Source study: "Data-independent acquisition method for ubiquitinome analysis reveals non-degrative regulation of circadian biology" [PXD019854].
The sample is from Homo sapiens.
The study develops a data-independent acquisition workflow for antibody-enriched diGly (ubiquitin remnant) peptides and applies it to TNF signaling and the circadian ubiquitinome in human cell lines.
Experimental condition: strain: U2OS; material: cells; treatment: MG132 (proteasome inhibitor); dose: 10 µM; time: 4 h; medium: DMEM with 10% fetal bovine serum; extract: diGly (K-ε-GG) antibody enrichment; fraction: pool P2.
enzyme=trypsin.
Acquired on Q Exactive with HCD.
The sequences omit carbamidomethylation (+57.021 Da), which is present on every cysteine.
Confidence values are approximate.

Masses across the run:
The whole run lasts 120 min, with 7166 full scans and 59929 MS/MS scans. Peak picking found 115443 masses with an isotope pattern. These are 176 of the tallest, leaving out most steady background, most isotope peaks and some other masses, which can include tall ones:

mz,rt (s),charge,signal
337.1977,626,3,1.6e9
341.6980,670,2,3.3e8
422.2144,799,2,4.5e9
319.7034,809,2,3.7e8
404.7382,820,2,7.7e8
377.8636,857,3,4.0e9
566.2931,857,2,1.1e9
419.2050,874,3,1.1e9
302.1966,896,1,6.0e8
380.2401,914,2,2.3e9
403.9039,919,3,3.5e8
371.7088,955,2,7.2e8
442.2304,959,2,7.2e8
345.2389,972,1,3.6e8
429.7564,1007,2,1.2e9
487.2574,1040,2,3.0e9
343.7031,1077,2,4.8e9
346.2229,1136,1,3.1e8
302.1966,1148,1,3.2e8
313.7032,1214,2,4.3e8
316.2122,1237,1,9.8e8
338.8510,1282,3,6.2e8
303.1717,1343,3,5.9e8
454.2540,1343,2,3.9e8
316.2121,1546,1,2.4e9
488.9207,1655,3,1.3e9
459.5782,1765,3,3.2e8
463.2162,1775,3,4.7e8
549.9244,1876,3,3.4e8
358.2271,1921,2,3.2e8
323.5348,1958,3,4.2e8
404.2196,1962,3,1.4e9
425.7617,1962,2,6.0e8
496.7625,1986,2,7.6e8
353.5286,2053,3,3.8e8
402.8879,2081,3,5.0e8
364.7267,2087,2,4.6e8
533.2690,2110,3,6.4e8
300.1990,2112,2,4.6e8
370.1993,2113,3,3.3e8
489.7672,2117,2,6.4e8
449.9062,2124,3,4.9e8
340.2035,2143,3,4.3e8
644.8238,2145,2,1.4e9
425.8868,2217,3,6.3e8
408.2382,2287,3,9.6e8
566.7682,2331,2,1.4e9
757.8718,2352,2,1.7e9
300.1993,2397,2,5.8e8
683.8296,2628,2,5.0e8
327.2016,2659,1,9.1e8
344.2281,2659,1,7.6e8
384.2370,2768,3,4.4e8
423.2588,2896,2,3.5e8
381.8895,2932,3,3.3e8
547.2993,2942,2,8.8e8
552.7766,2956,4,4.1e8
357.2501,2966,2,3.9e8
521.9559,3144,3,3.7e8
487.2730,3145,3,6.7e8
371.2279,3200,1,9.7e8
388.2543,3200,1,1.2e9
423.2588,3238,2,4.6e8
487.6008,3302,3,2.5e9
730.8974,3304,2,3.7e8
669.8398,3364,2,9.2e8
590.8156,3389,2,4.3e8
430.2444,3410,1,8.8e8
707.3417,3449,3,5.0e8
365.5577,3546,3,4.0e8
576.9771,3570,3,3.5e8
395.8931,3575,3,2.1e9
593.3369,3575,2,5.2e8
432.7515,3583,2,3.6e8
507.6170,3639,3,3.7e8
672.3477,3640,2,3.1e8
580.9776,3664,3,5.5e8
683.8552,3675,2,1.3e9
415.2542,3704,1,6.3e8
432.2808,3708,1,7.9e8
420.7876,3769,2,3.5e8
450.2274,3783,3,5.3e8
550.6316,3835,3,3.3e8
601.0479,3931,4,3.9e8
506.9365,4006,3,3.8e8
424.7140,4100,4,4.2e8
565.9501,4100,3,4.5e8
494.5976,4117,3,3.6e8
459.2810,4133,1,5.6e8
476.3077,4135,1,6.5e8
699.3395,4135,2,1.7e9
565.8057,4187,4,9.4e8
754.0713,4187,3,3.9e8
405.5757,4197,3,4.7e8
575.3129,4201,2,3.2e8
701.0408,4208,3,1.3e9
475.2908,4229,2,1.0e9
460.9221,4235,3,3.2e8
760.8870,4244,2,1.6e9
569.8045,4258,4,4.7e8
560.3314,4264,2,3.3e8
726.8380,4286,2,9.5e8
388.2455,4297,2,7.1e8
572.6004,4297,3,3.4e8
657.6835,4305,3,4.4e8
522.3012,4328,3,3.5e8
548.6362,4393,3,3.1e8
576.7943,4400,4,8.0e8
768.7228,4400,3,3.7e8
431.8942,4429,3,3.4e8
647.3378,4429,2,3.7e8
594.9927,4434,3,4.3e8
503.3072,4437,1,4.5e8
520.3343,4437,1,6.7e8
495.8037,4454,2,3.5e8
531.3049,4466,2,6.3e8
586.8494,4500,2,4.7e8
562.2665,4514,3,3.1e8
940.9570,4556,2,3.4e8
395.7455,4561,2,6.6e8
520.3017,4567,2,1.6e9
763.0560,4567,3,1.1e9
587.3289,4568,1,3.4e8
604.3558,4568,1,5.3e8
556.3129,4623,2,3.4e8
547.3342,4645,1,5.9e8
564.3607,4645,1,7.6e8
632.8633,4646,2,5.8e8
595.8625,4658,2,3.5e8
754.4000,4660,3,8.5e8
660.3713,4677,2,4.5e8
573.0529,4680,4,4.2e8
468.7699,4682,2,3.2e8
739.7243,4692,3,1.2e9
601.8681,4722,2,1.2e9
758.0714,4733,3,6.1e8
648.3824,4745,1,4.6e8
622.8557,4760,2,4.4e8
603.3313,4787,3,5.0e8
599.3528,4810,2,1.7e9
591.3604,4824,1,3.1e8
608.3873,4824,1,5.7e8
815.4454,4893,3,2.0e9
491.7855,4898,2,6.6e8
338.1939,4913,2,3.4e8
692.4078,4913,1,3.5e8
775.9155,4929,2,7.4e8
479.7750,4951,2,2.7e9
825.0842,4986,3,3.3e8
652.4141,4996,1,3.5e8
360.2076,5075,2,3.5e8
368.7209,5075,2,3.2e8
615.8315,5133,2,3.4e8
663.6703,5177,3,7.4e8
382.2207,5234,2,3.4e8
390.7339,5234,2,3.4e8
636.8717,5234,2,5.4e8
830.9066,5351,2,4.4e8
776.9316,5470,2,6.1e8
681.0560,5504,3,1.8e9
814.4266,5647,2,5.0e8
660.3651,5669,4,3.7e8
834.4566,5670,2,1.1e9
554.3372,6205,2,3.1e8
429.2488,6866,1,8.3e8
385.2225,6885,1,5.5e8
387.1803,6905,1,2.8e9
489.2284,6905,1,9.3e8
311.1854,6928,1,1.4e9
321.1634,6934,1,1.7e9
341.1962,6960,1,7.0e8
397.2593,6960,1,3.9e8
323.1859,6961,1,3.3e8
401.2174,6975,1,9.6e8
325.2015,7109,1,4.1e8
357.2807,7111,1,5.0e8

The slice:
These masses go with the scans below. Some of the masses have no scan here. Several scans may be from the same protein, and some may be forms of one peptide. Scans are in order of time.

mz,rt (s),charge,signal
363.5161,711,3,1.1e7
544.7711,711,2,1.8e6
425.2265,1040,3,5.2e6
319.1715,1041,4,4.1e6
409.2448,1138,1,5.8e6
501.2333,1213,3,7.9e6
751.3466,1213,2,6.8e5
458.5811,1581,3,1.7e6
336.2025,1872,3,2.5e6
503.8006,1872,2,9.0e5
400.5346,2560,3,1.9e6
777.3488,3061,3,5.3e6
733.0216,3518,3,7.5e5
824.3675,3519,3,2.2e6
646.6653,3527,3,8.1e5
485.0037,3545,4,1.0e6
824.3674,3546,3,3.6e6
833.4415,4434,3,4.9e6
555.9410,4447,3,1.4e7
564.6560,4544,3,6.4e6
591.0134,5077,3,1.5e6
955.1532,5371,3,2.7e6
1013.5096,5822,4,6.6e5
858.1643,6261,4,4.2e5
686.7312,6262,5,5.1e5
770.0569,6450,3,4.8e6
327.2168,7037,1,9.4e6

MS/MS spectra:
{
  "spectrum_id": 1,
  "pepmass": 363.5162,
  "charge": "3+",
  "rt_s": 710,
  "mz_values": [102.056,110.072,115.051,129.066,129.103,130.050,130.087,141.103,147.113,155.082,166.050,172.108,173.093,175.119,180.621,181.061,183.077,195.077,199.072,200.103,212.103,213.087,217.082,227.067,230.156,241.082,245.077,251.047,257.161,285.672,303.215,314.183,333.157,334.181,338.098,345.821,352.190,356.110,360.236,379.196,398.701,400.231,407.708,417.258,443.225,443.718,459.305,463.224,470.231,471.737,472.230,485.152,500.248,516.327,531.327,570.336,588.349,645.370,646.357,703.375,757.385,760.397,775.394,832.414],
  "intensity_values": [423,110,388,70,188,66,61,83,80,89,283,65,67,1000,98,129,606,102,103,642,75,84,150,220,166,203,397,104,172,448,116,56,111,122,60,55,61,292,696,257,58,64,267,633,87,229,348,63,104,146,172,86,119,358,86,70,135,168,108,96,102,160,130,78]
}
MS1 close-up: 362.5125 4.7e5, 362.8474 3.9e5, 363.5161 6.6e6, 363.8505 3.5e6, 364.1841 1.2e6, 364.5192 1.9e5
Assignments:
m/z 175.119: y_1
m/z 417.258: y_2
m/z 516.327: y_3
m/z 645.370: y_4
m/z 760.397: y_5
m/z 200.103: b_2
m/z 400.231: y_2-17
m/z 314.183: y_4-18^2
m/z 500.248: y_7-18^2
m/z 183.077: b_2-17
m/z 172.108: a_2
m/z 102.056: E immonium
Peptide candidates:
* AQEDEVK[+114.0429]R [99%]

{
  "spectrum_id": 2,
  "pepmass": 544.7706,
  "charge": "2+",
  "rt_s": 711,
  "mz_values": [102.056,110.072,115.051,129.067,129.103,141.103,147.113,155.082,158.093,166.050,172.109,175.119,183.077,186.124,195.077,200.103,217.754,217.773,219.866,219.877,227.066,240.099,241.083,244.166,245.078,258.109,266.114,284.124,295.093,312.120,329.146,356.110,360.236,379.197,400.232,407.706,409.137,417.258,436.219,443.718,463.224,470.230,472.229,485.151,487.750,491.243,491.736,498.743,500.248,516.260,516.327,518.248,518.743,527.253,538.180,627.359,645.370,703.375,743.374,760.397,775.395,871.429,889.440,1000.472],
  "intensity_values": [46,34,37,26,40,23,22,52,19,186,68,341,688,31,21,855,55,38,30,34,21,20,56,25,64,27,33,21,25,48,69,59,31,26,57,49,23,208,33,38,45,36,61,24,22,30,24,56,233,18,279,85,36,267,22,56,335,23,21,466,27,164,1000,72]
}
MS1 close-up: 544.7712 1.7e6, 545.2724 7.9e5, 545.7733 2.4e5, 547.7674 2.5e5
Same neutral mass as scan 1, at another charge and at about the same time. Shared peaks include scan 1's b_2, y_1, y_2, y_3, y_4 and y_5.
Assignments:
m/z 175.119: y_1
m/z 417.258: y_2
m/z 516.327: y_3
m/z 645.370: y_4
m/z 760.397: y_5
m/z 889.440: y_6
m/z 200.103: b_2
m/z 329.146: b_3
m/z 158.093: y_1-17
m/z 400.232: y_2-17
m/z 627.359: y_4-18
m/z 743.374: y_5-17
m/z 871.429: y_6-18
m/z 436.219: y_6-18^2
m/z 1000.472: y_7-17
m/z 500.248: y_7-18^2
m/z 183.077: b_2-17
m/z 312.120: b_3-17
m/z 172.109: a_2
m/z 227.066: int ED-18
m/z 240.099: int QE-18
m/z 245.078: int ED
m/z 258.109: int QE
m/z 102.056: E immonium
Peptide candidates:
* AQEDEVK[+114.0429]R [99%]

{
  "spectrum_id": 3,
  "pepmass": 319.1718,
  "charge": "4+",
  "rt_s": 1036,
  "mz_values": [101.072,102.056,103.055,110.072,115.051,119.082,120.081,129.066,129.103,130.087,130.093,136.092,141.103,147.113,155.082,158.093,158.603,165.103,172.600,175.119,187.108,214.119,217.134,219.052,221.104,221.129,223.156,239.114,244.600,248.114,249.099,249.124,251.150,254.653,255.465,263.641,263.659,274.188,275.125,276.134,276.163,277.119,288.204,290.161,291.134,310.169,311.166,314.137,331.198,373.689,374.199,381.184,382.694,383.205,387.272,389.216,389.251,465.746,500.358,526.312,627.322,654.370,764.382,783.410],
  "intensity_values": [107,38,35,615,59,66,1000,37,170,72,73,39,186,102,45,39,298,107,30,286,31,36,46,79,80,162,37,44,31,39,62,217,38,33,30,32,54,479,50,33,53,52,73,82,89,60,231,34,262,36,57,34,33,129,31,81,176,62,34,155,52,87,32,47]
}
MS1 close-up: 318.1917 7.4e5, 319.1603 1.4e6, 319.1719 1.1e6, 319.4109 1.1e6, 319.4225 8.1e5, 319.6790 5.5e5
Assignments:
m/z 175.119: y_1
m/z 288.204: y_2
m/z 389.251: y_3
m/z 526.312: y_4
m/z 263.659: y_4^2
m/z 654.370: y_5
m/z 783.410: y_6
m/z 465.746: y_7^2
m/z 172.600: b_2^2
m/z 158.093: y_1-17
m/z 136.092: y_2-17^2
m/z 254.653: y_4-18^2
m/z 383.205: y_6-18^2
m/z 221.104: int HT-18
m/z 239.114: int HT
m/z 249.124: int FE-28
m/z 277.119: int FE
m/z 101.072: Q immonium
m/z 102.056: E immonium
m/z 110.072: H immonium
m/z 120.081: F immonium
Peptide candidates:
* TK[+114.0429]FEQHTIR [99%]

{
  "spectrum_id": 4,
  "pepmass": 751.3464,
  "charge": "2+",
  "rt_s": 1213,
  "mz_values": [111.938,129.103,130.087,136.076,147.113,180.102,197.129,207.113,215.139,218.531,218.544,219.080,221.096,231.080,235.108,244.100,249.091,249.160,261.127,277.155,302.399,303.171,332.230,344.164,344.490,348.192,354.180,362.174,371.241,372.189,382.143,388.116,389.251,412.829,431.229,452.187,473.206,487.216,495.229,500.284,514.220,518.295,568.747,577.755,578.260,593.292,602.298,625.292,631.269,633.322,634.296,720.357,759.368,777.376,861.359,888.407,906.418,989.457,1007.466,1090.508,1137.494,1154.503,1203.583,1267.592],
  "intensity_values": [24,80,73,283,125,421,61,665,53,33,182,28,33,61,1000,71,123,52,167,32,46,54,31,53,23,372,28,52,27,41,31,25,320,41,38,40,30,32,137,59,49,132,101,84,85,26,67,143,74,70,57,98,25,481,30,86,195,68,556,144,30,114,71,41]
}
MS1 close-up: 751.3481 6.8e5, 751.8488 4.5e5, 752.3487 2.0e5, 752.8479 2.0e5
Assignments:
m/z 147.113: y_1
m/z 389.251: y_2
m/z 518.295: y_3
m/z 633.322: y_4
m/z 720.357: y_5
m/z 777.376: y_6
m/z 906.418: y_7
m/z 1007.466: y_8
m/z 1154.503: y_9
m/z 577.755: y_9^2
m/z 1267.592: y_10
m/z 634.296: y_10^2
m/z 235.108: b_2
m/z 348.192: b_3
m/z 495.229: b_4
m/z 129.103: y_1-18
m/z 130.087: y_1-17
m/z 371.241: y_2-18
m/z 500.284: y_3-18
m/z 759.368: y_6-18
m/z 888.407: y_7-18
m/z 989.457: y_8-18
m/z 1090.508: y_9-64
m/z 568.747: y_9-18^2
m/z 1203.583: y_10-64
m/z 602.298: y_10-64^2
m/z 625.292: y_10-18^2
m/z 431.229: b_4-64
m/z 578.260: b_5-18
m/z 207.113: a_2
m/z 221.096: int M[+15.9949]T-28
m/z 231.080: int M[+15.9949]T-18
m/z 249.091: int M[+15.9949]T
m/z 249.160: int YL-28
m/z 261.127: int LM[+15.9949]
m/z 277.155: int YL
m/z 344.164: int LM[+15.9949]T-18
m/z 354.180: int EK[+114.0429]-18
m/z 362.174: int LM[+15.9949]T
m/z 372.189: int EK[+114.0429]
m/z 487.216: int DEK[+114.0429]
m/z 136.076: Y immonium
Peptide candidates:
* AYLM[+15.9949]TEGSDEK[+114.0429]K [99%]

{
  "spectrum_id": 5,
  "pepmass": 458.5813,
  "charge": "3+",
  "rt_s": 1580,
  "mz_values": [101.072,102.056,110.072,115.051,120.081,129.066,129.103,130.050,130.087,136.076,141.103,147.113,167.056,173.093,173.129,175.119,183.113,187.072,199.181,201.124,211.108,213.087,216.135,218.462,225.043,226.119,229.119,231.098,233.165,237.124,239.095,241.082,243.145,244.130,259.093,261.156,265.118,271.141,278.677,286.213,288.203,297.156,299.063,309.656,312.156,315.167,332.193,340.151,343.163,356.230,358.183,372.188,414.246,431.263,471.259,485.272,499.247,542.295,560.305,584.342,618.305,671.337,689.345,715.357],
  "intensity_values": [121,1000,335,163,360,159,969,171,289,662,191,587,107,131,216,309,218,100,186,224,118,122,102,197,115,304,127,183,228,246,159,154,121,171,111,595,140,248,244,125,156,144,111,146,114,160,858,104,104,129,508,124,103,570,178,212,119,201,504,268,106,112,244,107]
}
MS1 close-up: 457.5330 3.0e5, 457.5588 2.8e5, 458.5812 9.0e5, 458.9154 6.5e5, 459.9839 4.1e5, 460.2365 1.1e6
Assignments:
m/z 147.113: y_1
m/z 261.156: y_2
m/z 332.193: y_3
m/z 431.263: y_4
m/z 216.135: y_4^2
m/z 560.305: y_5
m/z 689.345: y_6
m/z 356.230: b_2
m/z 485.272: b_3
m/z 584.342: b_4
m/z 129.103: y_1-18
m/z 130.087: y_1-17
m/z 243.145: y_2-18
m/z 244.130: y_2-17
m/z 315.167: y_3-17
m/z 542.295: y_5-18
m/z 671.337: y_6-18
m/z 471.259: int K[+114.0429]EV
m/z 102.056: E immonium
Peptide candidates:
* IK[+114.0429]EVTEEVANK [99%]

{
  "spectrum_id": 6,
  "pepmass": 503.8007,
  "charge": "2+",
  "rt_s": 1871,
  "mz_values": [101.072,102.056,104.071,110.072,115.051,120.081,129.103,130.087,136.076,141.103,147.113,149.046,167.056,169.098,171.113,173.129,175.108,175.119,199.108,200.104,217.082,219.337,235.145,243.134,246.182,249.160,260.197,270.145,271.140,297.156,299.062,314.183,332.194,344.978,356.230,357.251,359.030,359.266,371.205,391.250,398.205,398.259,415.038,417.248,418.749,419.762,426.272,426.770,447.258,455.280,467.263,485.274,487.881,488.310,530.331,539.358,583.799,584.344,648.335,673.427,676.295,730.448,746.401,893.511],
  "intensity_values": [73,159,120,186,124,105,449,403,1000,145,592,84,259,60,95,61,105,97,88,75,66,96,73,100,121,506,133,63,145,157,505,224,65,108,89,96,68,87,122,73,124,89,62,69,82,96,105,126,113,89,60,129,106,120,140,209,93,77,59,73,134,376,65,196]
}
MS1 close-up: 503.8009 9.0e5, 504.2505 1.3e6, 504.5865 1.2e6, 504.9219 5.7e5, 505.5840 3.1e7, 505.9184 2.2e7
Assignments:
m/z 147.113: y_1
m/z 246.182: y_2
m/z 359.266: y_3
m/z 488.310: y_4
m/z 730.448: y_5
m/z 893.511: y_6
m/z 447.258: y_6^2
m/z 648.335: b_4
m/z 129.103: y_1-18
m/z 130.087: y_1-17
m/z 249.160: a_2
m/z 467.263: int K[+114.0429]EL-18
m/z 485.274: int K[+114.0429]EL
m/z 584.344: int K[+114.0429]ELV
m/z 102.056: E immonium
m/z 136.076: Y immonium
Peptide candidates:
* LYK[+114.0429]ELVK [99%]

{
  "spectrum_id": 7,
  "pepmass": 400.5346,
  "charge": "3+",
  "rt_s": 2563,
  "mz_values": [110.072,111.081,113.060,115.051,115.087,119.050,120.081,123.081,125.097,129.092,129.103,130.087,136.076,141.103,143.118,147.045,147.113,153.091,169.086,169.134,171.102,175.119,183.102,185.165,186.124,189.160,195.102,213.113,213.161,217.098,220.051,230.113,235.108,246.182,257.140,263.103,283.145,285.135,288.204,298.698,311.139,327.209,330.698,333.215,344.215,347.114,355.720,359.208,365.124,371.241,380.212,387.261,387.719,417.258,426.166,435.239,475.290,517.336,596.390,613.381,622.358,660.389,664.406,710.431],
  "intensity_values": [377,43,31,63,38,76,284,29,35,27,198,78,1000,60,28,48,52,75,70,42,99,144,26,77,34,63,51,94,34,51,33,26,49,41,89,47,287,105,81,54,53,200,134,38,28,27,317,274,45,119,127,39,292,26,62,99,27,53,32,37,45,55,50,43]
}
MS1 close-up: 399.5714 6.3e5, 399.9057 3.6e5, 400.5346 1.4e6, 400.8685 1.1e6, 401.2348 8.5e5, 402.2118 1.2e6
Assignments:
m/z 175.119: y_1
m/z 288.204: y_2
m/z 435.239: y_3
m/z 387.719: y_5^2
m/z 311.139: b_2
m/z 426.166: b_3
m/z 371.241: y_3-64
m/z 613.381: y_4-64
m/z 710.431: y_5-64
m/z 355.720: y_5-64^2
m/z 283.145: a_2
m/z 120.081: F immonium
m/z 136.076: Y immonium
Peptide candidates:
* YFDPK[+114.0429]M[+15.9949]LR [99%]

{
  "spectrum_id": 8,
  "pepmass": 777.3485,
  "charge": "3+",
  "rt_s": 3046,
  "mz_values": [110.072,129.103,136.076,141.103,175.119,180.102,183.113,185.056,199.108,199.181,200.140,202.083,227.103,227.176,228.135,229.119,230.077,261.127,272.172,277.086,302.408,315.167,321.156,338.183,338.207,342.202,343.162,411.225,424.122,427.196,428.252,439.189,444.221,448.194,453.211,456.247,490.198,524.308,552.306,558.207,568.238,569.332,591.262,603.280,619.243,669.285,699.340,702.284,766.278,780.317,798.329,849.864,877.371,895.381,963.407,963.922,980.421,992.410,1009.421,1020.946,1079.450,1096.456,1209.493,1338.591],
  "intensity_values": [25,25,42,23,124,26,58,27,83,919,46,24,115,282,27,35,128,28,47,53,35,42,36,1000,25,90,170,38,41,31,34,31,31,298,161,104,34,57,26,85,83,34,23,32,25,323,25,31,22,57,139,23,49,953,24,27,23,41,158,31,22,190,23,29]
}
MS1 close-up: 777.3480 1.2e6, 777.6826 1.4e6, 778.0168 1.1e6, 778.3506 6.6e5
Assignments:
m/z 175.119: y_1
m/z 338.183: y_2
m/z 453.211: y_3
m/z 568.238: y_4
m/z 669.285: y_5
m/z 798.329: y_6
m/z 895.381: y_7
m/z 448.194: y_7^2
m/z 1009.421: y_8
m/z 1096.456: y_9
m/z 1338.591: y_10
m/z 227.176: b_2
m/z 342.202: b_3
m/z 456.247: b_4
m/z 569.332: b_5
m/z 321.156: y_2-17
m/z 780.317: y_6-18
m/z 877.371: y_7-18
m/z 439.189: y_7-18^2
m/z 552.306: b_5-17
m/z 699.340: b_6-17
m/z 199.181: a_2
m/z 428.252: a_4
m/z 199.108: int PE-28
m/z 200.140: int NL-28
m/z 202.083: int SN
m/z 227.103: int PE
m/z 228.135: int NL
m/z 229.119: int LD
m/z 230.077: int DN
m/z 261.127: int LM[+15.9949]
m/z 277.086: int M[+15.9949]E
m/z 343.162: int LDN
m/z 424.122: int M[+15.9949]EM[+15.9949]
m/z 444.221: int K[+114.0429]SN
m/z 490.198: int DNLM[+15.9949]
m/z 558.207: int PETDD
m/z 136.076: Y immonium
Peptide candidates:
* ILDNLM[+15.9949]EM[+15.9949]K[+114.0429]SNPETDDYR [99%]

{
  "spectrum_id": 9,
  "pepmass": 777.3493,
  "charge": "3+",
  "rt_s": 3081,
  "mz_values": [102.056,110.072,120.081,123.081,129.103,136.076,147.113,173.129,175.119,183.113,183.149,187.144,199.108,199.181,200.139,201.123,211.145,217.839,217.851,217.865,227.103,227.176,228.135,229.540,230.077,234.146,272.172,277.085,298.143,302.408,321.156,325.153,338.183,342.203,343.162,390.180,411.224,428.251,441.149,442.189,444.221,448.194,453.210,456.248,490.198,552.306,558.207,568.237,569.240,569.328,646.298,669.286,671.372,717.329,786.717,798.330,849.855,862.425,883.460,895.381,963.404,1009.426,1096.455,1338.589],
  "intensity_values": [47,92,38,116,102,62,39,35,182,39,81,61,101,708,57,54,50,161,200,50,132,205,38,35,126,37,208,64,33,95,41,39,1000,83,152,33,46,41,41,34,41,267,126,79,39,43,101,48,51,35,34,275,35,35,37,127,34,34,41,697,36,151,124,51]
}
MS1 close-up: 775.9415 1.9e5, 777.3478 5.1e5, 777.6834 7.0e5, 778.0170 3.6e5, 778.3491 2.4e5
The same precursor as scan 8. Shared peaks include that scan's y_4, y_5, y_6, y_7, y_7^2, y_8, y_9 and y_10.
Assignments:
m/z 175.119: y_1
m/z 338.183: y_2
m/z 453.210: y_3
m/z 568.237: y_4
m/z 669.286: y_5
m/z 798.330: y_6
m/z 895.381: y_7
m/z 448.194: y_7^2
m/z 1009.426: y_8
m/z 1096.455: y_9
m/z 1338.589: y_10
m/z 227.176: b_2
m/z 342.203: b_3
m/z 456.248: b_4
m/z 569.328: b_5
m/z 321.156: y_2-17
m/z 552.306: b_5-17
m/z 199.181: a_2
m/z 428.251: a_4
m/z 199.108: int PE-28
m/z 200.139: int NL-28
m/z 227.103: int PE
m/z 228.135: int NL
m/z 230.077: int DN
m/z 277.085: int M[+15.9949]E
m/z 343.162: int LDN
m/z 390.180: int M[+15.9949]K[+114.0429]
m/z 444.221: int K[+114.0429]SN
m/z 490.198: int DNLM[+15.9949]
m/z 558.207: int PETDD
m/z 102.056: E immonium
m/z 136.076: Y immonium
Peptide candidates:
* ILDNLM[+15.9949]EM[+15.9949]K[+114.0429]SNPETDDYR [99%]

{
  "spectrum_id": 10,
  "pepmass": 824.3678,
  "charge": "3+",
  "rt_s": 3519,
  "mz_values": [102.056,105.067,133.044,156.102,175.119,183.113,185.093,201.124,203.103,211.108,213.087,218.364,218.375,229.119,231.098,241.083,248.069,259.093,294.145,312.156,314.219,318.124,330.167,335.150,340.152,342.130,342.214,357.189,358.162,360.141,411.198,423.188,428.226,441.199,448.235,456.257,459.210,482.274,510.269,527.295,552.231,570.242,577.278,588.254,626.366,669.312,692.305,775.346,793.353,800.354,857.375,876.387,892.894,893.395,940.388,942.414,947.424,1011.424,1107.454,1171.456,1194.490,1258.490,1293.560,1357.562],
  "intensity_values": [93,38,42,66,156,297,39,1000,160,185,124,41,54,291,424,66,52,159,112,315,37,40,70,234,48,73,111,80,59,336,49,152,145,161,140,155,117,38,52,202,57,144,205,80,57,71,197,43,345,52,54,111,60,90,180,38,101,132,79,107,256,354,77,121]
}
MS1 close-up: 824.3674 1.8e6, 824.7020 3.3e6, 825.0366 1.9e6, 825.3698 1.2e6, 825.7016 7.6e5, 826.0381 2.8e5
Assignments:
m/z 175.119: y_1
m/z 335.150: y_2
m/z 448.235: y_3
m/z 577.278: y_4
m/z 692.305: y_5
m/z 793.353: y_6
m/z 940.388: y_7
m/z 1011.424: y_8
m/z 1171.456: y_9
m/z 1258.490: y_10
m/z 1357.562: y_11
m/z 800.354: y_12^2
m/z 857.375: y_13^2
m/z 892.894: y_14^2
m/z 229.119: b_2
m/z 330.167: b_3
m/z 459.210: b_4
m/z 588.254: b_5
m/z 318.124: y_2-17
m/z 775.346: y_6-18
m/z 876.387: y_7-64
m/z 947.424: y_8-64
m/z 1107.454: y_9-64
m/z 1194.490: y_10-64
m/z 1293.560: y_11-64
m/z 211.108: b_2-18
m/z 312.156: b_3-18
m/z 441.199: b_4-18
m/z 570.242: b_5-18
m/z 669.312: b_6-18
m/z 102.056: a_1
m/z 201.124: a_2
m/z 203.103: int TE-28
m/z 213.087: int TE-18
m/z 231.098: int TE
m/z 241.083: int EE-18
m/z 248.069: int SC
m/z 259.093: int EE
m/z 314.219: int K[+114.0429]V-28
m/z 340.152: int EEV-18
m/z 342.130: int TEE-18
m/z 342.214: int K[+114.0429]V
m/z 357.189: int NK[+114.0429]
m/z 358.162: int EEV
m/z 360.141: int TEE
m/z 428.226: int ANK[+114.0429]
m/z 456.257: int NK[+114.0429]V
m/z 527.295: int VANK[+114.0429]
m/z 133.044: C(cam) immonium
m/z 893.395: y_14^2 iso1
Peptide candidates:
* EVTEEVANK[+114.0429]VSCAM[+15.9949]TDEICR [99%]

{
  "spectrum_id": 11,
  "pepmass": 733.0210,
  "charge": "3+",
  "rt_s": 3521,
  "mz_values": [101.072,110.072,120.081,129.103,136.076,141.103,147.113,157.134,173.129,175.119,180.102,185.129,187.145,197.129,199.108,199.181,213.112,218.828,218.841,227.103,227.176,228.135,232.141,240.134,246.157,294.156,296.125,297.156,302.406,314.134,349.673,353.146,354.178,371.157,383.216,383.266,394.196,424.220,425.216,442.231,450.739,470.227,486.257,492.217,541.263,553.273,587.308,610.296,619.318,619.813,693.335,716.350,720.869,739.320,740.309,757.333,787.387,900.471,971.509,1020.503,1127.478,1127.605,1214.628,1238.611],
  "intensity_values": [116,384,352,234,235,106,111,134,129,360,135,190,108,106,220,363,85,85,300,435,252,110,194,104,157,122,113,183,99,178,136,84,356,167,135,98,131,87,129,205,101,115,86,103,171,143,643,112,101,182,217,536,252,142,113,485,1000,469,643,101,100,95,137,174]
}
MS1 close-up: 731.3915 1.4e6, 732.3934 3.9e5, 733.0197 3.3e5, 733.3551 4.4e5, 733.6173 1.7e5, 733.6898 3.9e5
Assignments:
m/z 175.119: y_1
m/z 246.157: y_2
m/z 383.216: y_3
m/z 587.308: y_5
m/z 294.156: y_5^2
m/z 716.350: y_6
m/z 787.387: y_7
m/z 394.196: y_7^2
m/z 900.471: y_8
m/z 450.739: y_8^2
m/z 971.509: y_9
m/z 486.257: y_9^2
m/z 1127.605: y_11
m/z 1214.628: y_12
m/z 720.869: y_14^2
m/z 354.178: b_2
m/z 425.216: b_3
m/z 213.112: b_3^2
m/z 553.273: b_4
m/z 610.296: b_5
m/z 757.333: b_6
m/z 492.217: b_8^2
m/z 1127.478: b_10
m/z 349.673: y_6-18^2
m/z 693.335: b_6-64
m/z 739.320: b_6-18
m/z 740.309: b_6-17
m/z 157.134: int AL-28
m/z 185.129: int AL
m/z 199.108: int PE-28
m/z 227.103: int PE
m/z 228.135: int GVA
m/z 296.125: int PES-18
m/z 314.134: int PES
m/z 371.157: int PESG
m/z 470.227: int PESGV
m/z 541.263: int PESGVA
m/z 101.072: Q immonium
m/z 110.072: H immonium
m/z 120.081: F immonium
Peptide candidates:
* [-17.0265]-QK[+114.0429]AQGM[+15.9949]PESGVALAEGFHAR [99%]

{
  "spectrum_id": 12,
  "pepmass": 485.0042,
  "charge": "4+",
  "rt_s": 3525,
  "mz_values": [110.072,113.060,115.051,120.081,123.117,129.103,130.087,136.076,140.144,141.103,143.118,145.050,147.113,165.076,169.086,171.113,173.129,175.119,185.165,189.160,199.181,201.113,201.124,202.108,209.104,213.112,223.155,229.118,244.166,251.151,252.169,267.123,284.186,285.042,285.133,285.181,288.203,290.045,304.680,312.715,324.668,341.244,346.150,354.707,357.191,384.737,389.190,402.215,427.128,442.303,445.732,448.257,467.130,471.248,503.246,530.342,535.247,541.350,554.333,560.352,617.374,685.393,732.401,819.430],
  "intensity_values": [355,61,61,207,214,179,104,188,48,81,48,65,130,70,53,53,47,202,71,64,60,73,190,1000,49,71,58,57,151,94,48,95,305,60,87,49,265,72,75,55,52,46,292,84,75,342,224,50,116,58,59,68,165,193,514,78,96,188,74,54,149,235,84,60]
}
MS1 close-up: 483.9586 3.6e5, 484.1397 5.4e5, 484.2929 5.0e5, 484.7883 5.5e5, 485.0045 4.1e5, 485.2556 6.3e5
Assignments:
m/z 175.119: y_1
m/z 288.203: y_2
m/z 530.342: y_3
m/z 617.374: y_4
m/z 732.401: y_5
m/z 819.430: y_6
m/z 251.151: b_2
m/z 535.247: b_4
m/z 324.668: b_5^2
m/z 389.190: b_6^2
m/z 445.732: b_7^2
m/z 503.246: b_8^2
m/z 471.248: b_4-64
m/z 223.155: a_2
m/z 110.072: H immonium
Peptide candidates:
* HLM[+15.9949]HLELDISDSK[+114.0429]IR [99%]

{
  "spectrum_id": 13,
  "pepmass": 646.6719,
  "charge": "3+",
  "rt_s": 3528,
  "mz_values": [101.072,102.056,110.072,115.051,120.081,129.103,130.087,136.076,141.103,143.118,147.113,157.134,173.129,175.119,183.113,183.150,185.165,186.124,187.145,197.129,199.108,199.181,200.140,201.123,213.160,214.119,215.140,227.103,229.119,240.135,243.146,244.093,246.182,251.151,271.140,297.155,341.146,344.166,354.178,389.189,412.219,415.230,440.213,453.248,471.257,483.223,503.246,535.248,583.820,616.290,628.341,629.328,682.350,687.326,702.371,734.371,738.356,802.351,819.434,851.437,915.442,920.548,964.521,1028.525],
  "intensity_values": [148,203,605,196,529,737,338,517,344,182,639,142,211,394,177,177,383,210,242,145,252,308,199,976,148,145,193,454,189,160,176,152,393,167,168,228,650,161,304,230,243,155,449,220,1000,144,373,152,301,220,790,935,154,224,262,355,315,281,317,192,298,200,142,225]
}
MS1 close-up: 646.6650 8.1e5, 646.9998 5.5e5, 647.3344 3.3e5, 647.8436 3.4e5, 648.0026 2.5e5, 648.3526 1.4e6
Assignments:
m/z 175.119: y_1
m/z 819.434: y_6
m/z 251.151: b_2
m/z 535.248: b_4
m/z 389.189: b_6^2
m/z 503.246: b_8^2
m/z 102.056: E immonium
m/z 110.072: H immonium
Peptide candidates:
* HLM[+15.9949]HLELDISDSK[+114.0429]IR with an M+1 precursor [55%]

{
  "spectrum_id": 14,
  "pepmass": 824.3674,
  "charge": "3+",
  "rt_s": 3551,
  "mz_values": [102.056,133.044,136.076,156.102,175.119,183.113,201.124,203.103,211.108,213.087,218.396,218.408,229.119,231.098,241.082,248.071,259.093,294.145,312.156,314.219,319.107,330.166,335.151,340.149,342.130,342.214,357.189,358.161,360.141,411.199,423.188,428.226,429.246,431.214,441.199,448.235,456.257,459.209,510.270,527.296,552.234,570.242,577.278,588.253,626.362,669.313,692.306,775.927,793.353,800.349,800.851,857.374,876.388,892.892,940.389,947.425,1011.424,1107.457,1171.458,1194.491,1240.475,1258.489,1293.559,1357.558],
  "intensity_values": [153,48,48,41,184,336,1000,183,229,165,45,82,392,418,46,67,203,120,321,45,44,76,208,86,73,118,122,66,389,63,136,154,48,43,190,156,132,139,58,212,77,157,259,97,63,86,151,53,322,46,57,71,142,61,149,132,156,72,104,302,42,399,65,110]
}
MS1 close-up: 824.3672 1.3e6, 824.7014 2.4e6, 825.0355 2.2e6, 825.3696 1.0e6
Same precursor as scan 10. Shared peaks include that scan's y_7, y_8, y_9, y_10, y_11, y_12^2, y_13^2 and y_14^2.
Assignments:
m/z 175.119: y_1
m/z 335.151: y_2
m/z 448.235: y_3
m/z 577.278: y_4
m/z 692.306: y_5
m/z 793.353: y_6
m/z 940.389: y_7
m/z 1011.424: y_8
m/z 1171.458: y_9
m/z 1258.489: y_10
m/z 1357.558: y_11
m/z 800.349: y_12^2
m/z 857.374: y_13^2
m/z 892.892: y_14^2
m/z 229.119: b_2
m/z 330.166: b_3
m/z 459.209: b_4
m/z 588.253: b_5
m/z 876.388: y_7-64
m/z 947.425: y_8-64
m/z 1107.457: y_9-64
m/z 1194.491: y_10-64
m/z 1240.475: y_10-18
m/z 1293.559: y_11-64
m/z 211.108: b_2-18
m/z 312.156: b_3-18
m/z 441.199: b_4-18
m/z 570.242: b_5-18
m/z 669.313: b_6-18
m/z 102.056: a_1
m/z 201.124: a_2
m/z 431.214: a_4
m/z 203.103: int TE-28
m/z 213.087: int TE-18
m/z 231.098: int TE
m/z 241.082: int EE-18
m/z 248.071: int SC
m/z 259.093: int EE
m/z 314.219: int K[+114.0429]V-28
m/z 319.107: int SCA
m/z 340.149: int EEV-18
m/z 342.130: int TEE-18
m/z 342.214: int K[+114.0429]V
m/z 357.189: int NK[+114.0429]
m/z 358.161: int EEV
m/z 360.141: int TEE
m/z 428.226: int ANK[+114.0429]
m/z 429.246: int K[+114.0429]VS
m/z 456.257: int NK[+114.0429]V
m/z 527.296: int VANK[+114.0429]
m/z 133.044: C(cam) immonium
m/z 800.851: y_12^2 iso1
Peptide candidates:
* EVTEEVANK[+114.0429]VSCAM[+15.9949]TDEICR [99%]

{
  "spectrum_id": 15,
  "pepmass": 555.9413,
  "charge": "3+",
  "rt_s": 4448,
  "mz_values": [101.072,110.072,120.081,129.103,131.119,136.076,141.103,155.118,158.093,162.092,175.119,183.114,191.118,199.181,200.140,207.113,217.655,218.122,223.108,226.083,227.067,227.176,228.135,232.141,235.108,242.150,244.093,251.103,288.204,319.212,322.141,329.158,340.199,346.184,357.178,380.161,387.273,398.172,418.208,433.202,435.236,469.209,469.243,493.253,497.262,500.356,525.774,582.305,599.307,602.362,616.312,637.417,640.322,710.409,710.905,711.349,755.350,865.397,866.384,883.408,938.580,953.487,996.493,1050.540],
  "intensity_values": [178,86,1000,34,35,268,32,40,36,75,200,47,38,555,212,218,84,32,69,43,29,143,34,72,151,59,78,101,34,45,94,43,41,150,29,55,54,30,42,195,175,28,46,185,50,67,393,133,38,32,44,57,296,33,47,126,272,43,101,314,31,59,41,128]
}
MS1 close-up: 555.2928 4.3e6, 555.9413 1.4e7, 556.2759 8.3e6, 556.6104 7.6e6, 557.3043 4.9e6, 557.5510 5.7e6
Assignments:
m/z 175.119: y_1
m/z 435.236: y_3
m/z 218.122: y_3^2
m/z 582.305: y_4
m/z 711.349: y_5
m/z 953.487: y_6
m/z 1050.540: y_7
m/z 525.774: y_7^2
m/z 599.307: y_8^2
m/z 235.108: b_2
m/z 398.172: b_3
m/z 469.209: b_4
m/z 158.093: y_1-17
m/z 418.208: y_3-17
m/z 380.161: b_3-18
m/z 207.113: a_2
m/z 223.108: int SY-28
m/z 251.103: int SY
m/z 322.141: int SYA
m/z 340.199: int PK[+114.0429]
m/z 469.243: int PK[+114.0429]E
m/z 616.312: int FPK[+114.0429]E
m/z 120.081: F immonium
m/z 136.076: Y immonium
Peptide candidates:
* FSYAFPK[+114.0429]EFPYR [99%]

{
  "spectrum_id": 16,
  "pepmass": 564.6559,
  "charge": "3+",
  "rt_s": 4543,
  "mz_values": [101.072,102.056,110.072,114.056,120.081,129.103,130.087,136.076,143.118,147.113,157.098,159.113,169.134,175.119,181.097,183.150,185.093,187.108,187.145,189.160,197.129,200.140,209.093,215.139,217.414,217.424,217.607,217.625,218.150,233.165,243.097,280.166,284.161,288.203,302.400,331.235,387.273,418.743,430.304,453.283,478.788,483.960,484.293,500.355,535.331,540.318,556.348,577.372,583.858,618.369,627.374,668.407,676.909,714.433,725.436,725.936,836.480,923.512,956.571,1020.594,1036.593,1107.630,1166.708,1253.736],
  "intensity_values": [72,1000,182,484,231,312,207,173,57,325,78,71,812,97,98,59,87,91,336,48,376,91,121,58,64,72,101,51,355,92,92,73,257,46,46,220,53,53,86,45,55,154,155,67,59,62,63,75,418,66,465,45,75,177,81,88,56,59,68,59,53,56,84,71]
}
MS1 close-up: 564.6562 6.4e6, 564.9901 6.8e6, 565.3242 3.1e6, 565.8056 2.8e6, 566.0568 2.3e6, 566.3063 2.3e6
Assignments:
m/z 147.113: y_1
m/z 218.150: y_2
m/z 331.235: y_3
m/z 430.304: y_4
m/z 577.372: y_5
m/z 714.433: y_6
m/z 956.571: y_7
m/z 478.788: y_7^2
m/z 535.331: y_8^2
m/z 1166.708: y_9
m/z 583.858: y_9^2
m/z 1253.736: y_10
m/z 627.374: y_10^2
m/z 676.909: y_11^2
m/z 725.436: y_12^2
m/z 483.960: y_12^3
m/z 114.056: b_1
m/z 243.097: b_2
m/z 129.103: y_1-18
m/z 130.087: y_1-17
m/z 200.140: y_2-18
m/z 618.369: y_10-18^2
m/z 284.161: int PVS
m/z 453.283: int PLK[+114.0429]
m/z 540.318: int SPLK[+114.0429]
m/z 836.480: int PLK[+114.0429]HFV
m/z 102.056: E immonium
m/z 110.072: H immonium
m/z 120.081: F immonium
m/z 484.293: y_12^3 iso1
m/z 725.936: y_12^2 iso1
Peptide candidates:
* [+42.0106]-AEPVSPLK[+114.0429]HFVLAK [99%]

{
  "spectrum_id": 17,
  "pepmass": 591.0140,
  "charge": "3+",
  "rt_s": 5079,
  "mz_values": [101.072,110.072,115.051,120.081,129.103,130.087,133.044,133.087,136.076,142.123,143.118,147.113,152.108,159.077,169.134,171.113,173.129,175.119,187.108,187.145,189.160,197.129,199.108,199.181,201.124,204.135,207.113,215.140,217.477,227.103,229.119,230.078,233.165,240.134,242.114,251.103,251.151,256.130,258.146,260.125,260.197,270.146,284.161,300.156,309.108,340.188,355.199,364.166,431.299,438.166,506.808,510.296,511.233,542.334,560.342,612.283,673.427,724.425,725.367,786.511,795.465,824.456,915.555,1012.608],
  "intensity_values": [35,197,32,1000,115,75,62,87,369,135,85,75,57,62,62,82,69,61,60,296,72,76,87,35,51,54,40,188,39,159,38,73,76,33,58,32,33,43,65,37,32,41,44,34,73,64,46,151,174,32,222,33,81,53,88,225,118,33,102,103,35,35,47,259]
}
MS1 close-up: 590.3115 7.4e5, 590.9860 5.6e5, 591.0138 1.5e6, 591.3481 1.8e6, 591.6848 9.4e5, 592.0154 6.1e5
Assignments:
m/z 175.119: y_1
m/z 152.108: y_2^2
m/z 431.299: y_3
m/z 560.342: y_4
m/z 673.427: y_5
m/z 786.511: y_6
m/z 915.555: y_7
m/z 1012.608: y_8
m/z 506.808: y_8^2
m/z 215.140: b_2
m/z 542.334: y_4-18
m/z 197.129: b_2-18
m/z 284.161: b_3-18
m/z 355.199: b_4-18
m/z 187.145: a_2
Peptide candidates:
* LTSAVSSLPELLEKKR [99%]

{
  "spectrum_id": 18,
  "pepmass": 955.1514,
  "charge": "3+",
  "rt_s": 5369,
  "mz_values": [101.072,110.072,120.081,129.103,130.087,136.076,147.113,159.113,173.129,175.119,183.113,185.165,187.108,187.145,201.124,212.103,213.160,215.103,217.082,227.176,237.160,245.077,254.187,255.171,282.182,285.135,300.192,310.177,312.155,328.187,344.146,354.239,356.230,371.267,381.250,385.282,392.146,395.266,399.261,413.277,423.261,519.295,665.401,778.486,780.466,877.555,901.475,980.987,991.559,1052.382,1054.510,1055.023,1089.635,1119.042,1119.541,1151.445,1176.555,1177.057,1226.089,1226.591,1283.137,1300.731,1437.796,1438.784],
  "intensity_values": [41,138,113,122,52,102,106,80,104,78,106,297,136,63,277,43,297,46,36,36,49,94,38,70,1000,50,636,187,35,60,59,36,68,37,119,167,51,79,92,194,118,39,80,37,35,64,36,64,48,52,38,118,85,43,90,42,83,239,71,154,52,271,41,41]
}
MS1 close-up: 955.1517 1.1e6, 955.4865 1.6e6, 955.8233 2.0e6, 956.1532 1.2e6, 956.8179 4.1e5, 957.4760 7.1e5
Assignments:
m/z 147.113: y_1
m/z 310.177: y_2
m/z 423.261: y_3
m/z 665.401: y_4
m/z 778.486: y_5
m/z 877.555: y_6
m/z 1089.635: y_8
m/z 1300.731: y_10
m/z 1437.796: y_11
m/z 980.987: y_15^2
m/z 1119.042: y_17^2
m/z 1176.555: y_18^2
m/z 1226.089: y_19^2
m/z 201.124: b_2
m/z 300.192: b_3
m/z 413.277: b_4
m/z 129.103: y_1-18
m/z 130.087: y_1-17
m/z 183.113: b_2-18
m/z 282.182: b_3-18
m/z 395.266: b_4-18
m/z 173.129: a_2
m/z 385.282: a_4
m/z 159.113: int SV-28
m/z 185.165: int VL-28
m/z 187.108: int SV
m/z 212.103: int PN
m/z 213.160: int VL
m/z 215.103: int VD
m/z 217.082: int SE
m/z 245.077: int DE
m/z 285.135: int FH
m/z 312.155: int PDV
m/z 328.187: int LVD
m/z 344.146: int VDE
m/z 356.230: int LK[+114.0429]
m/z 392.146: int DEF
m/z 399.261: int SVLV
m/z 519.295: int K[+114.0429]IY
m/z 780.466: int PDVLK[+114.0429]I
m/z 110.072: H immonium
m/z 120.081: F immonium
m/z 136.076: Y immonium
m/z 1119.541: y_17^2 iso1
m/z 1226.591: y_19^2 iso1
Peptide candidates:
* LSVLVDEFCSEFHPNPDVLK[+114.0429]IYK [99%]

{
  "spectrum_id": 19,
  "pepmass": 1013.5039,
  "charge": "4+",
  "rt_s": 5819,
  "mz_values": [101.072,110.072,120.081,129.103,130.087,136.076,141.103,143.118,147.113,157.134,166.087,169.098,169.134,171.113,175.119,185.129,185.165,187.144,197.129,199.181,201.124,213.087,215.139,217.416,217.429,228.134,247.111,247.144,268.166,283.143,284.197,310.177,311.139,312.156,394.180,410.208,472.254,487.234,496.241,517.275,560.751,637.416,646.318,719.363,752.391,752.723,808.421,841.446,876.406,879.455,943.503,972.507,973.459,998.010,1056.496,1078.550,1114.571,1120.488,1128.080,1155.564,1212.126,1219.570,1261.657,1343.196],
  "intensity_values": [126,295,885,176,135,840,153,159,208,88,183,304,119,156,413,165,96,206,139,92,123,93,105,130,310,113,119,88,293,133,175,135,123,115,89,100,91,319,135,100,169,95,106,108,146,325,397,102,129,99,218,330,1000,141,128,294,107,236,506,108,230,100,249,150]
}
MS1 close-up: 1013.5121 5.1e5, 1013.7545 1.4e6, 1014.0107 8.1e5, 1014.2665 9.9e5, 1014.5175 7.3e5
Assignments:
m/z 175.119: y_1
m/z 517.275: y_4
m/z 646.318: y_5
m/z 876.406: y_7
m/z 973.459: y_8
m/z 487.234: y_8^2
m/z 1120.488: y_9
m/z 560.751: y_9^2
m/z 1219.570: y_10
m/z 972.507: b_17^2
m/z 1078.550: b_19^2
m/z 719.363: b_19^3
m/z 1128.080: b_20^2
m/z 752.391: b_20^3
m/z 1212.126: b_22^2
m/z 808.421: b_22^3
m/z 1261.657: b_23^2
m/z 841.446: b_23^3
m/z 1343.196: b_24^2
m/z 1056.496: y_9-64
m/z 1155.564: y_10-64
m/z 879.455: b_8-18
m/z 141.103: int PA-28
m/z 143.118: int GI-28
m/z 169.098: int PA
m/z 169.134: int VP-28
m/z 171.113: int GI
m/z 187.144: int IT-28
m/z 197.129: int VP
m/z 213.087: int DP
m/z 215.139: int IT
m/z 228.134: int NI
m/z 247.111: int VM[+15.9949]
m/z 247.144: int FV
m/z 268.166: int VPA
m/z 283.143: int YF-28
m/z 311.139: int YF
m/z 312.156: int PDV
m/z 394.180: int FVM[+15.9949]
m/z 410.208: int VYF
m/z 110.072: H immonium
m/z 120.081: F immonium
m/z 136.076: Y immonium
m/z 752.723: b_20^3 iso1
Peptide candidates:
* DM[+15.9949]GITLHLLLHSDRDPIPDVPAVYFVM[+15.9949]PTEENIDR [90%]

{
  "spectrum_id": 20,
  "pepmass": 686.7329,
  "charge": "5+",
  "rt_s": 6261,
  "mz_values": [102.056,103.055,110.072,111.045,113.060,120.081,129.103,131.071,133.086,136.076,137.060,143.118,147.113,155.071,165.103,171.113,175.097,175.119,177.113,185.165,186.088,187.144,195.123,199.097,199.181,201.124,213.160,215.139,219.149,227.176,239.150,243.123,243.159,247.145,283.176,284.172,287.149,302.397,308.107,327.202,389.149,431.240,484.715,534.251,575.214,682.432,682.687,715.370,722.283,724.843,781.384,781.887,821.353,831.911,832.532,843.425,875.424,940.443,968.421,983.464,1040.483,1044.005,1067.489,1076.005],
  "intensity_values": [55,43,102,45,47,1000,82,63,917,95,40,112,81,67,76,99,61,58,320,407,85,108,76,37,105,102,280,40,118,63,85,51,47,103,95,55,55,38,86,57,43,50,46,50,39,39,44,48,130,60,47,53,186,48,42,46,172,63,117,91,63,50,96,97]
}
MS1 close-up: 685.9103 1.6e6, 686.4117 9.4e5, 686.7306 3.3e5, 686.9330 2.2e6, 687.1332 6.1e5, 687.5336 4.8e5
Assignments:
m/z 147.113: y_1
m/z 284.172: y_2
m/z 431.240: y_3
m/z 715.370: y_5
m/z 724.843: y_10^2
m/z 781.384: y_11^2
m/z 831.911: y_12^2
m/z 875.424: y_13^2
m/z 983.464: y_15^2
m/z 1040.483: y_16^2
m/z 1076.005: y_17^2
m/z 308.107: b_2
m/z 722.283: b_6
m/z 821.353: b_7
m/z 968.421: b_8
m/z 1067.489: b_9
m/z 129.103: y_1-18
m/z 843.425: y_13-64^2
m/z 1044.005: y_17-64^2
m/z 389.149: int CLD
m/z 102.056: E immonium
m/z 110.072: H immonium
m/z 120.081: F immonium
m/z 781.887: y_11^2 iso1
Peptide candidates:
* FCLDADVFVLVANSESTLM[+15.9949]NTEK[+114.0429]HFFHK [99%]

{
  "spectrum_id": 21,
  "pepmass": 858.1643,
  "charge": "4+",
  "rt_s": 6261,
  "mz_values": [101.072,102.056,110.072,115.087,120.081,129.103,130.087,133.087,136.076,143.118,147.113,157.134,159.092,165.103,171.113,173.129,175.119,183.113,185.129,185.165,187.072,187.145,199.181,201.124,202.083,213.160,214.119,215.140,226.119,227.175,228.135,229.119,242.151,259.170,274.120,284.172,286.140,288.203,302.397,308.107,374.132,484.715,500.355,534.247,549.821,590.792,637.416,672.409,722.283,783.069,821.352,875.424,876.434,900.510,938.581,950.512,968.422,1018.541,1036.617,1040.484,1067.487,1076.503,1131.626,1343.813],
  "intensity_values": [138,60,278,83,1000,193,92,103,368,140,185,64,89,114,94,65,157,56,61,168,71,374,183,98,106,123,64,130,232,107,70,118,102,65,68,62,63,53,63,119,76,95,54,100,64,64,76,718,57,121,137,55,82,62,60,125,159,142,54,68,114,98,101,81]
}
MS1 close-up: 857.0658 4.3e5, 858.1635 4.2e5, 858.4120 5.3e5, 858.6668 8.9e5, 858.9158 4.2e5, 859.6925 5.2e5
Same neutral mass as scan 20, at another charge and at about the same time. Shared peaks include scan 20's b_6, b_7, b_8, b_9, y_1, y_2, y_13^2 and y_16^2.
Assignments:
m/z 147.113: y_1
m/z 284.172: y_2
m/z 875.424: y_13^2
m/z 1040.484: y_16^2
m/z 308.107: b_2
m/z 722.283: b_6
m/z 821.352: b_7
m/z 968.422: b_8
m/z 1067.487: b_9
m/z 129.103: y_1-18
m/z 130.087: y_1-17
m/z 286.140: int ADV
m/z 102.056: E immonium
m/z 110.072: H immonium
m/z 120.081: F immonium
Peptide candidates:
* FCLDADVFVLVANSESTLM[+15.9949]NTEK[+114.0429]HFFHK [90%]

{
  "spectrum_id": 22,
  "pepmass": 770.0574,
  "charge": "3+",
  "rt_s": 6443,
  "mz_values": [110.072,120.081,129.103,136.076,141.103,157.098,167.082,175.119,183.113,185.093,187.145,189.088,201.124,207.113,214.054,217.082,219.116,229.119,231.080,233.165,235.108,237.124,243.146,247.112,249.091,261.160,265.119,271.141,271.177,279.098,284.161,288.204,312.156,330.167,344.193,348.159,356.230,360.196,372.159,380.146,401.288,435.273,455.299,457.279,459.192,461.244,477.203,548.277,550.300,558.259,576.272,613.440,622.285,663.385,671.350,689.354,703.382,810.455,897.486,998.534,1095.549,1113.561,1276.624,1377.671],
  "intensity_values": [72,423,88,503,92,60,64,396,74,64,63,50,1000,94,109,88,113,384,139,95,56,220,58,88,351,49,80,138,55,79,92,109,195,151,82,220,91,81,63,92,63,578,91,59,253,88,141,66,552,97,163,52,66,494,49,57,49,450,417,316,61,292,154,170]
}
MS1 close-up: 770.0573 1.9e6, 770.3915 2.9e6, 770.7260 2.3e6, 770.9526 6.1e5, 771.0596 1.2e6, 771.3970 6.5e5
Assignments:
m/z 175.119: y_1
m/z 288.204: y_2
m/z 435.273: y_3
m/z 550.300: y_4
m/z 663.385: y_5
m/z 810.455: y_6
m/z 897.486: y_7
m/z 998.534: y_8
m/z 1113.561: y_9
m/z 1276.624: y_10
m/z 1377.671: y_11
m/z 229.119: b_2
m/z 330.167: b_3
m/z 477.203: b_4
m/z 576.272: b_5
m/z 689.354: b_6
m/z 271.177: y_2-17
m/z 1095.549: y_9-18
m/z 548.277: y_9-18^2
m/z 312.156: b_3-18
m/z 459.192: b_4-18
m/z 558.259: b_5-18
m/z 671.350: b_6-18
m/z 201.124: a_2
m/z 189.088: int TS
m/z 207.113: int SF-28
m/z 217.082: int DT
m/z 219.116: int M[+15.9949]V-28
m/z 231.080: int TM[+15.9949]-18
m/z 233.165: int FL-28
m/z 235.108: int SF
m/z 237.124: int TY-28
m/z 247.112: int M[+15.9949]V
m/z 249.091: int TM[+15.9949]
m/z 261.160: int FL
m/z 265.119: int TY
m/z 279.098: int YD
m/z 344.193: int K[+114.0429]T
m/z 348.159: int TM[+15.9949]V
m/z 356.230: int LK[+114.0429]
m/z 360.196: int M[+15.9949]VL
m/z 380.146: int TYD
m/z 455.299: int VLK[+114.0429]
m/z 457.279: int LK[+114.0429]T
m/z 461.244: int LTM[+15.9949]V
m/z 622.285: int K[+114.0429]TYD
m/z 120.081: F immonium
m/z 136.076: Y immonium
Peptide candidates:
* DLTM[+15.9949]VLK[+114.0429]TYDTSFLDFLR [99%]

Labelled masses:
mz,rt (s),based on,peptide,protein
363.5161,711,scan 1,AQEDEVK[+114.0429]R,SCFD1
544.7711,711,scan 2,AQEDEVK[+114.0429]R,SCFD1
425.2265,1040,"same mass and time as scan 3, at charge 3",TK[+114.0429]FEQHTIR,MFN1
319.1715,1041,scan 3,TK[+114.0429]FEQHTIR,MFN1
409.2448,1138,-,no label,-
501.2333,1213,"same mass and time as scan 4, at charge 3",AYLM[+15.9949]TEGSDEK[+114.0429]K,MFN1
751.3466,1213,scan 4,AYLM[+15.9949]TEGSDEK[+114.0429]K,MFN1
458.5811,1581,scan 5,IK[+114.0429]EVTEEVANK,MFN1
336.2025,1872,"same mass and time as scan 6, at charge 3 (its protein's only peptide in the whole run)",LYK[+114.0429]ELVK,CHRNA7 (rests on one peptide)
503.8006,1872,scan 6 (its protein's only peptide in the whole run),LYK[+114.0429]ELVK,CHRNA7 (rests on one peptide)
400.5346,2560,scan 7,YFDPK[+114.0429]M[+15.9949]LR,SCFD1
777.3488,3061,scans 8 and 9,ILDNLM[+15.9949]EM[+15.9949]K[+114.0429]SNPETDDYR,SCFD1
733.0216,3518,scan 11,[-17.0265]-QK[+114.0429]AQGM[+15.9949]PESGVALAEGFHAR,MFN1
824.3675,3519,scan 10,EVTEEVANK[+114.0429]VSCAM[+15.9949]TDEICR,MFN1
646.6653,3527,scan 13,HLM[+15.9949]HLELDISDSK[+114.0429]IR with an M+1 precursor (uncertain),"POR, if the peptide is right"
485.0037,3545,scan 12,HLM[+15.9949]HLELDISDSK[+114.0429]IR,POR
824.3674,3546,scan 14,EVTEEVANK[+114.0429]VSCAM[+15.9949]TDEICR,MFN1
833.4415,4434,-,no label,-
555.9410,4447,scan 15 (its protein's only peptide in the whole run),FSYAFPK[+114.0429]EFPYR,CCNC (rests on one peptide)
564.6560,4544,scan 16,[+42.0106]-AEPVSPLK[+114.0429]HFVLAK,MFN1
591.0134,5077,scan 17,LTSAVSSLPELLEKKR,SCFD1
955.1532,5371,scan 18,LSVLVDEFCSEFHPNPDVLK[+114.0429]IYK,MFN1
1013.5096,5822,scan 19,DM[+15.9949]GITLHLLLHSDRDPIPDVPAVYFVM[+15.9949]PTEENIDR,SCFD1
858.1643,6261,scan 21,FCLDADVFVLVANSESTLM[+15.9949]NTEK[+114.0429]HFFHK,MFN1
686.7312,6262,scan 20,FCLDADVFVLVANSESTLM[+15.9949]NTEK[+114.0429]HFFHK,MFN1
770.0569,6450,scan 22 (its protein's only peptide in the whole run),DLTM[+15.9949]VLK[+114.0429]TYDTSFLDFLR,DYRK4 (rests on one peptide)
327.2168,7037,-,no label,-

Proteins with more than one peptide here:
- Scans 1, 2, 7, 8, 9, 17 and 19: 5 peptides of Sec1 family domain-containing protein 1 (SCFD1, Q8WVM8). These scans cover residues 67-101, 350-357, 382-397 and 550-575 of its 642 residues.
- Scans 3, 4, 5, 10, 11, 14, 16, 18, 20 and 21: 8 peptides of Mitofusin-1 (MFN1, Q8IWA4). These scans cover residues 2-15, 123-134, 195-222, 294-313, 335-343 and 398-442 of its 741 residues.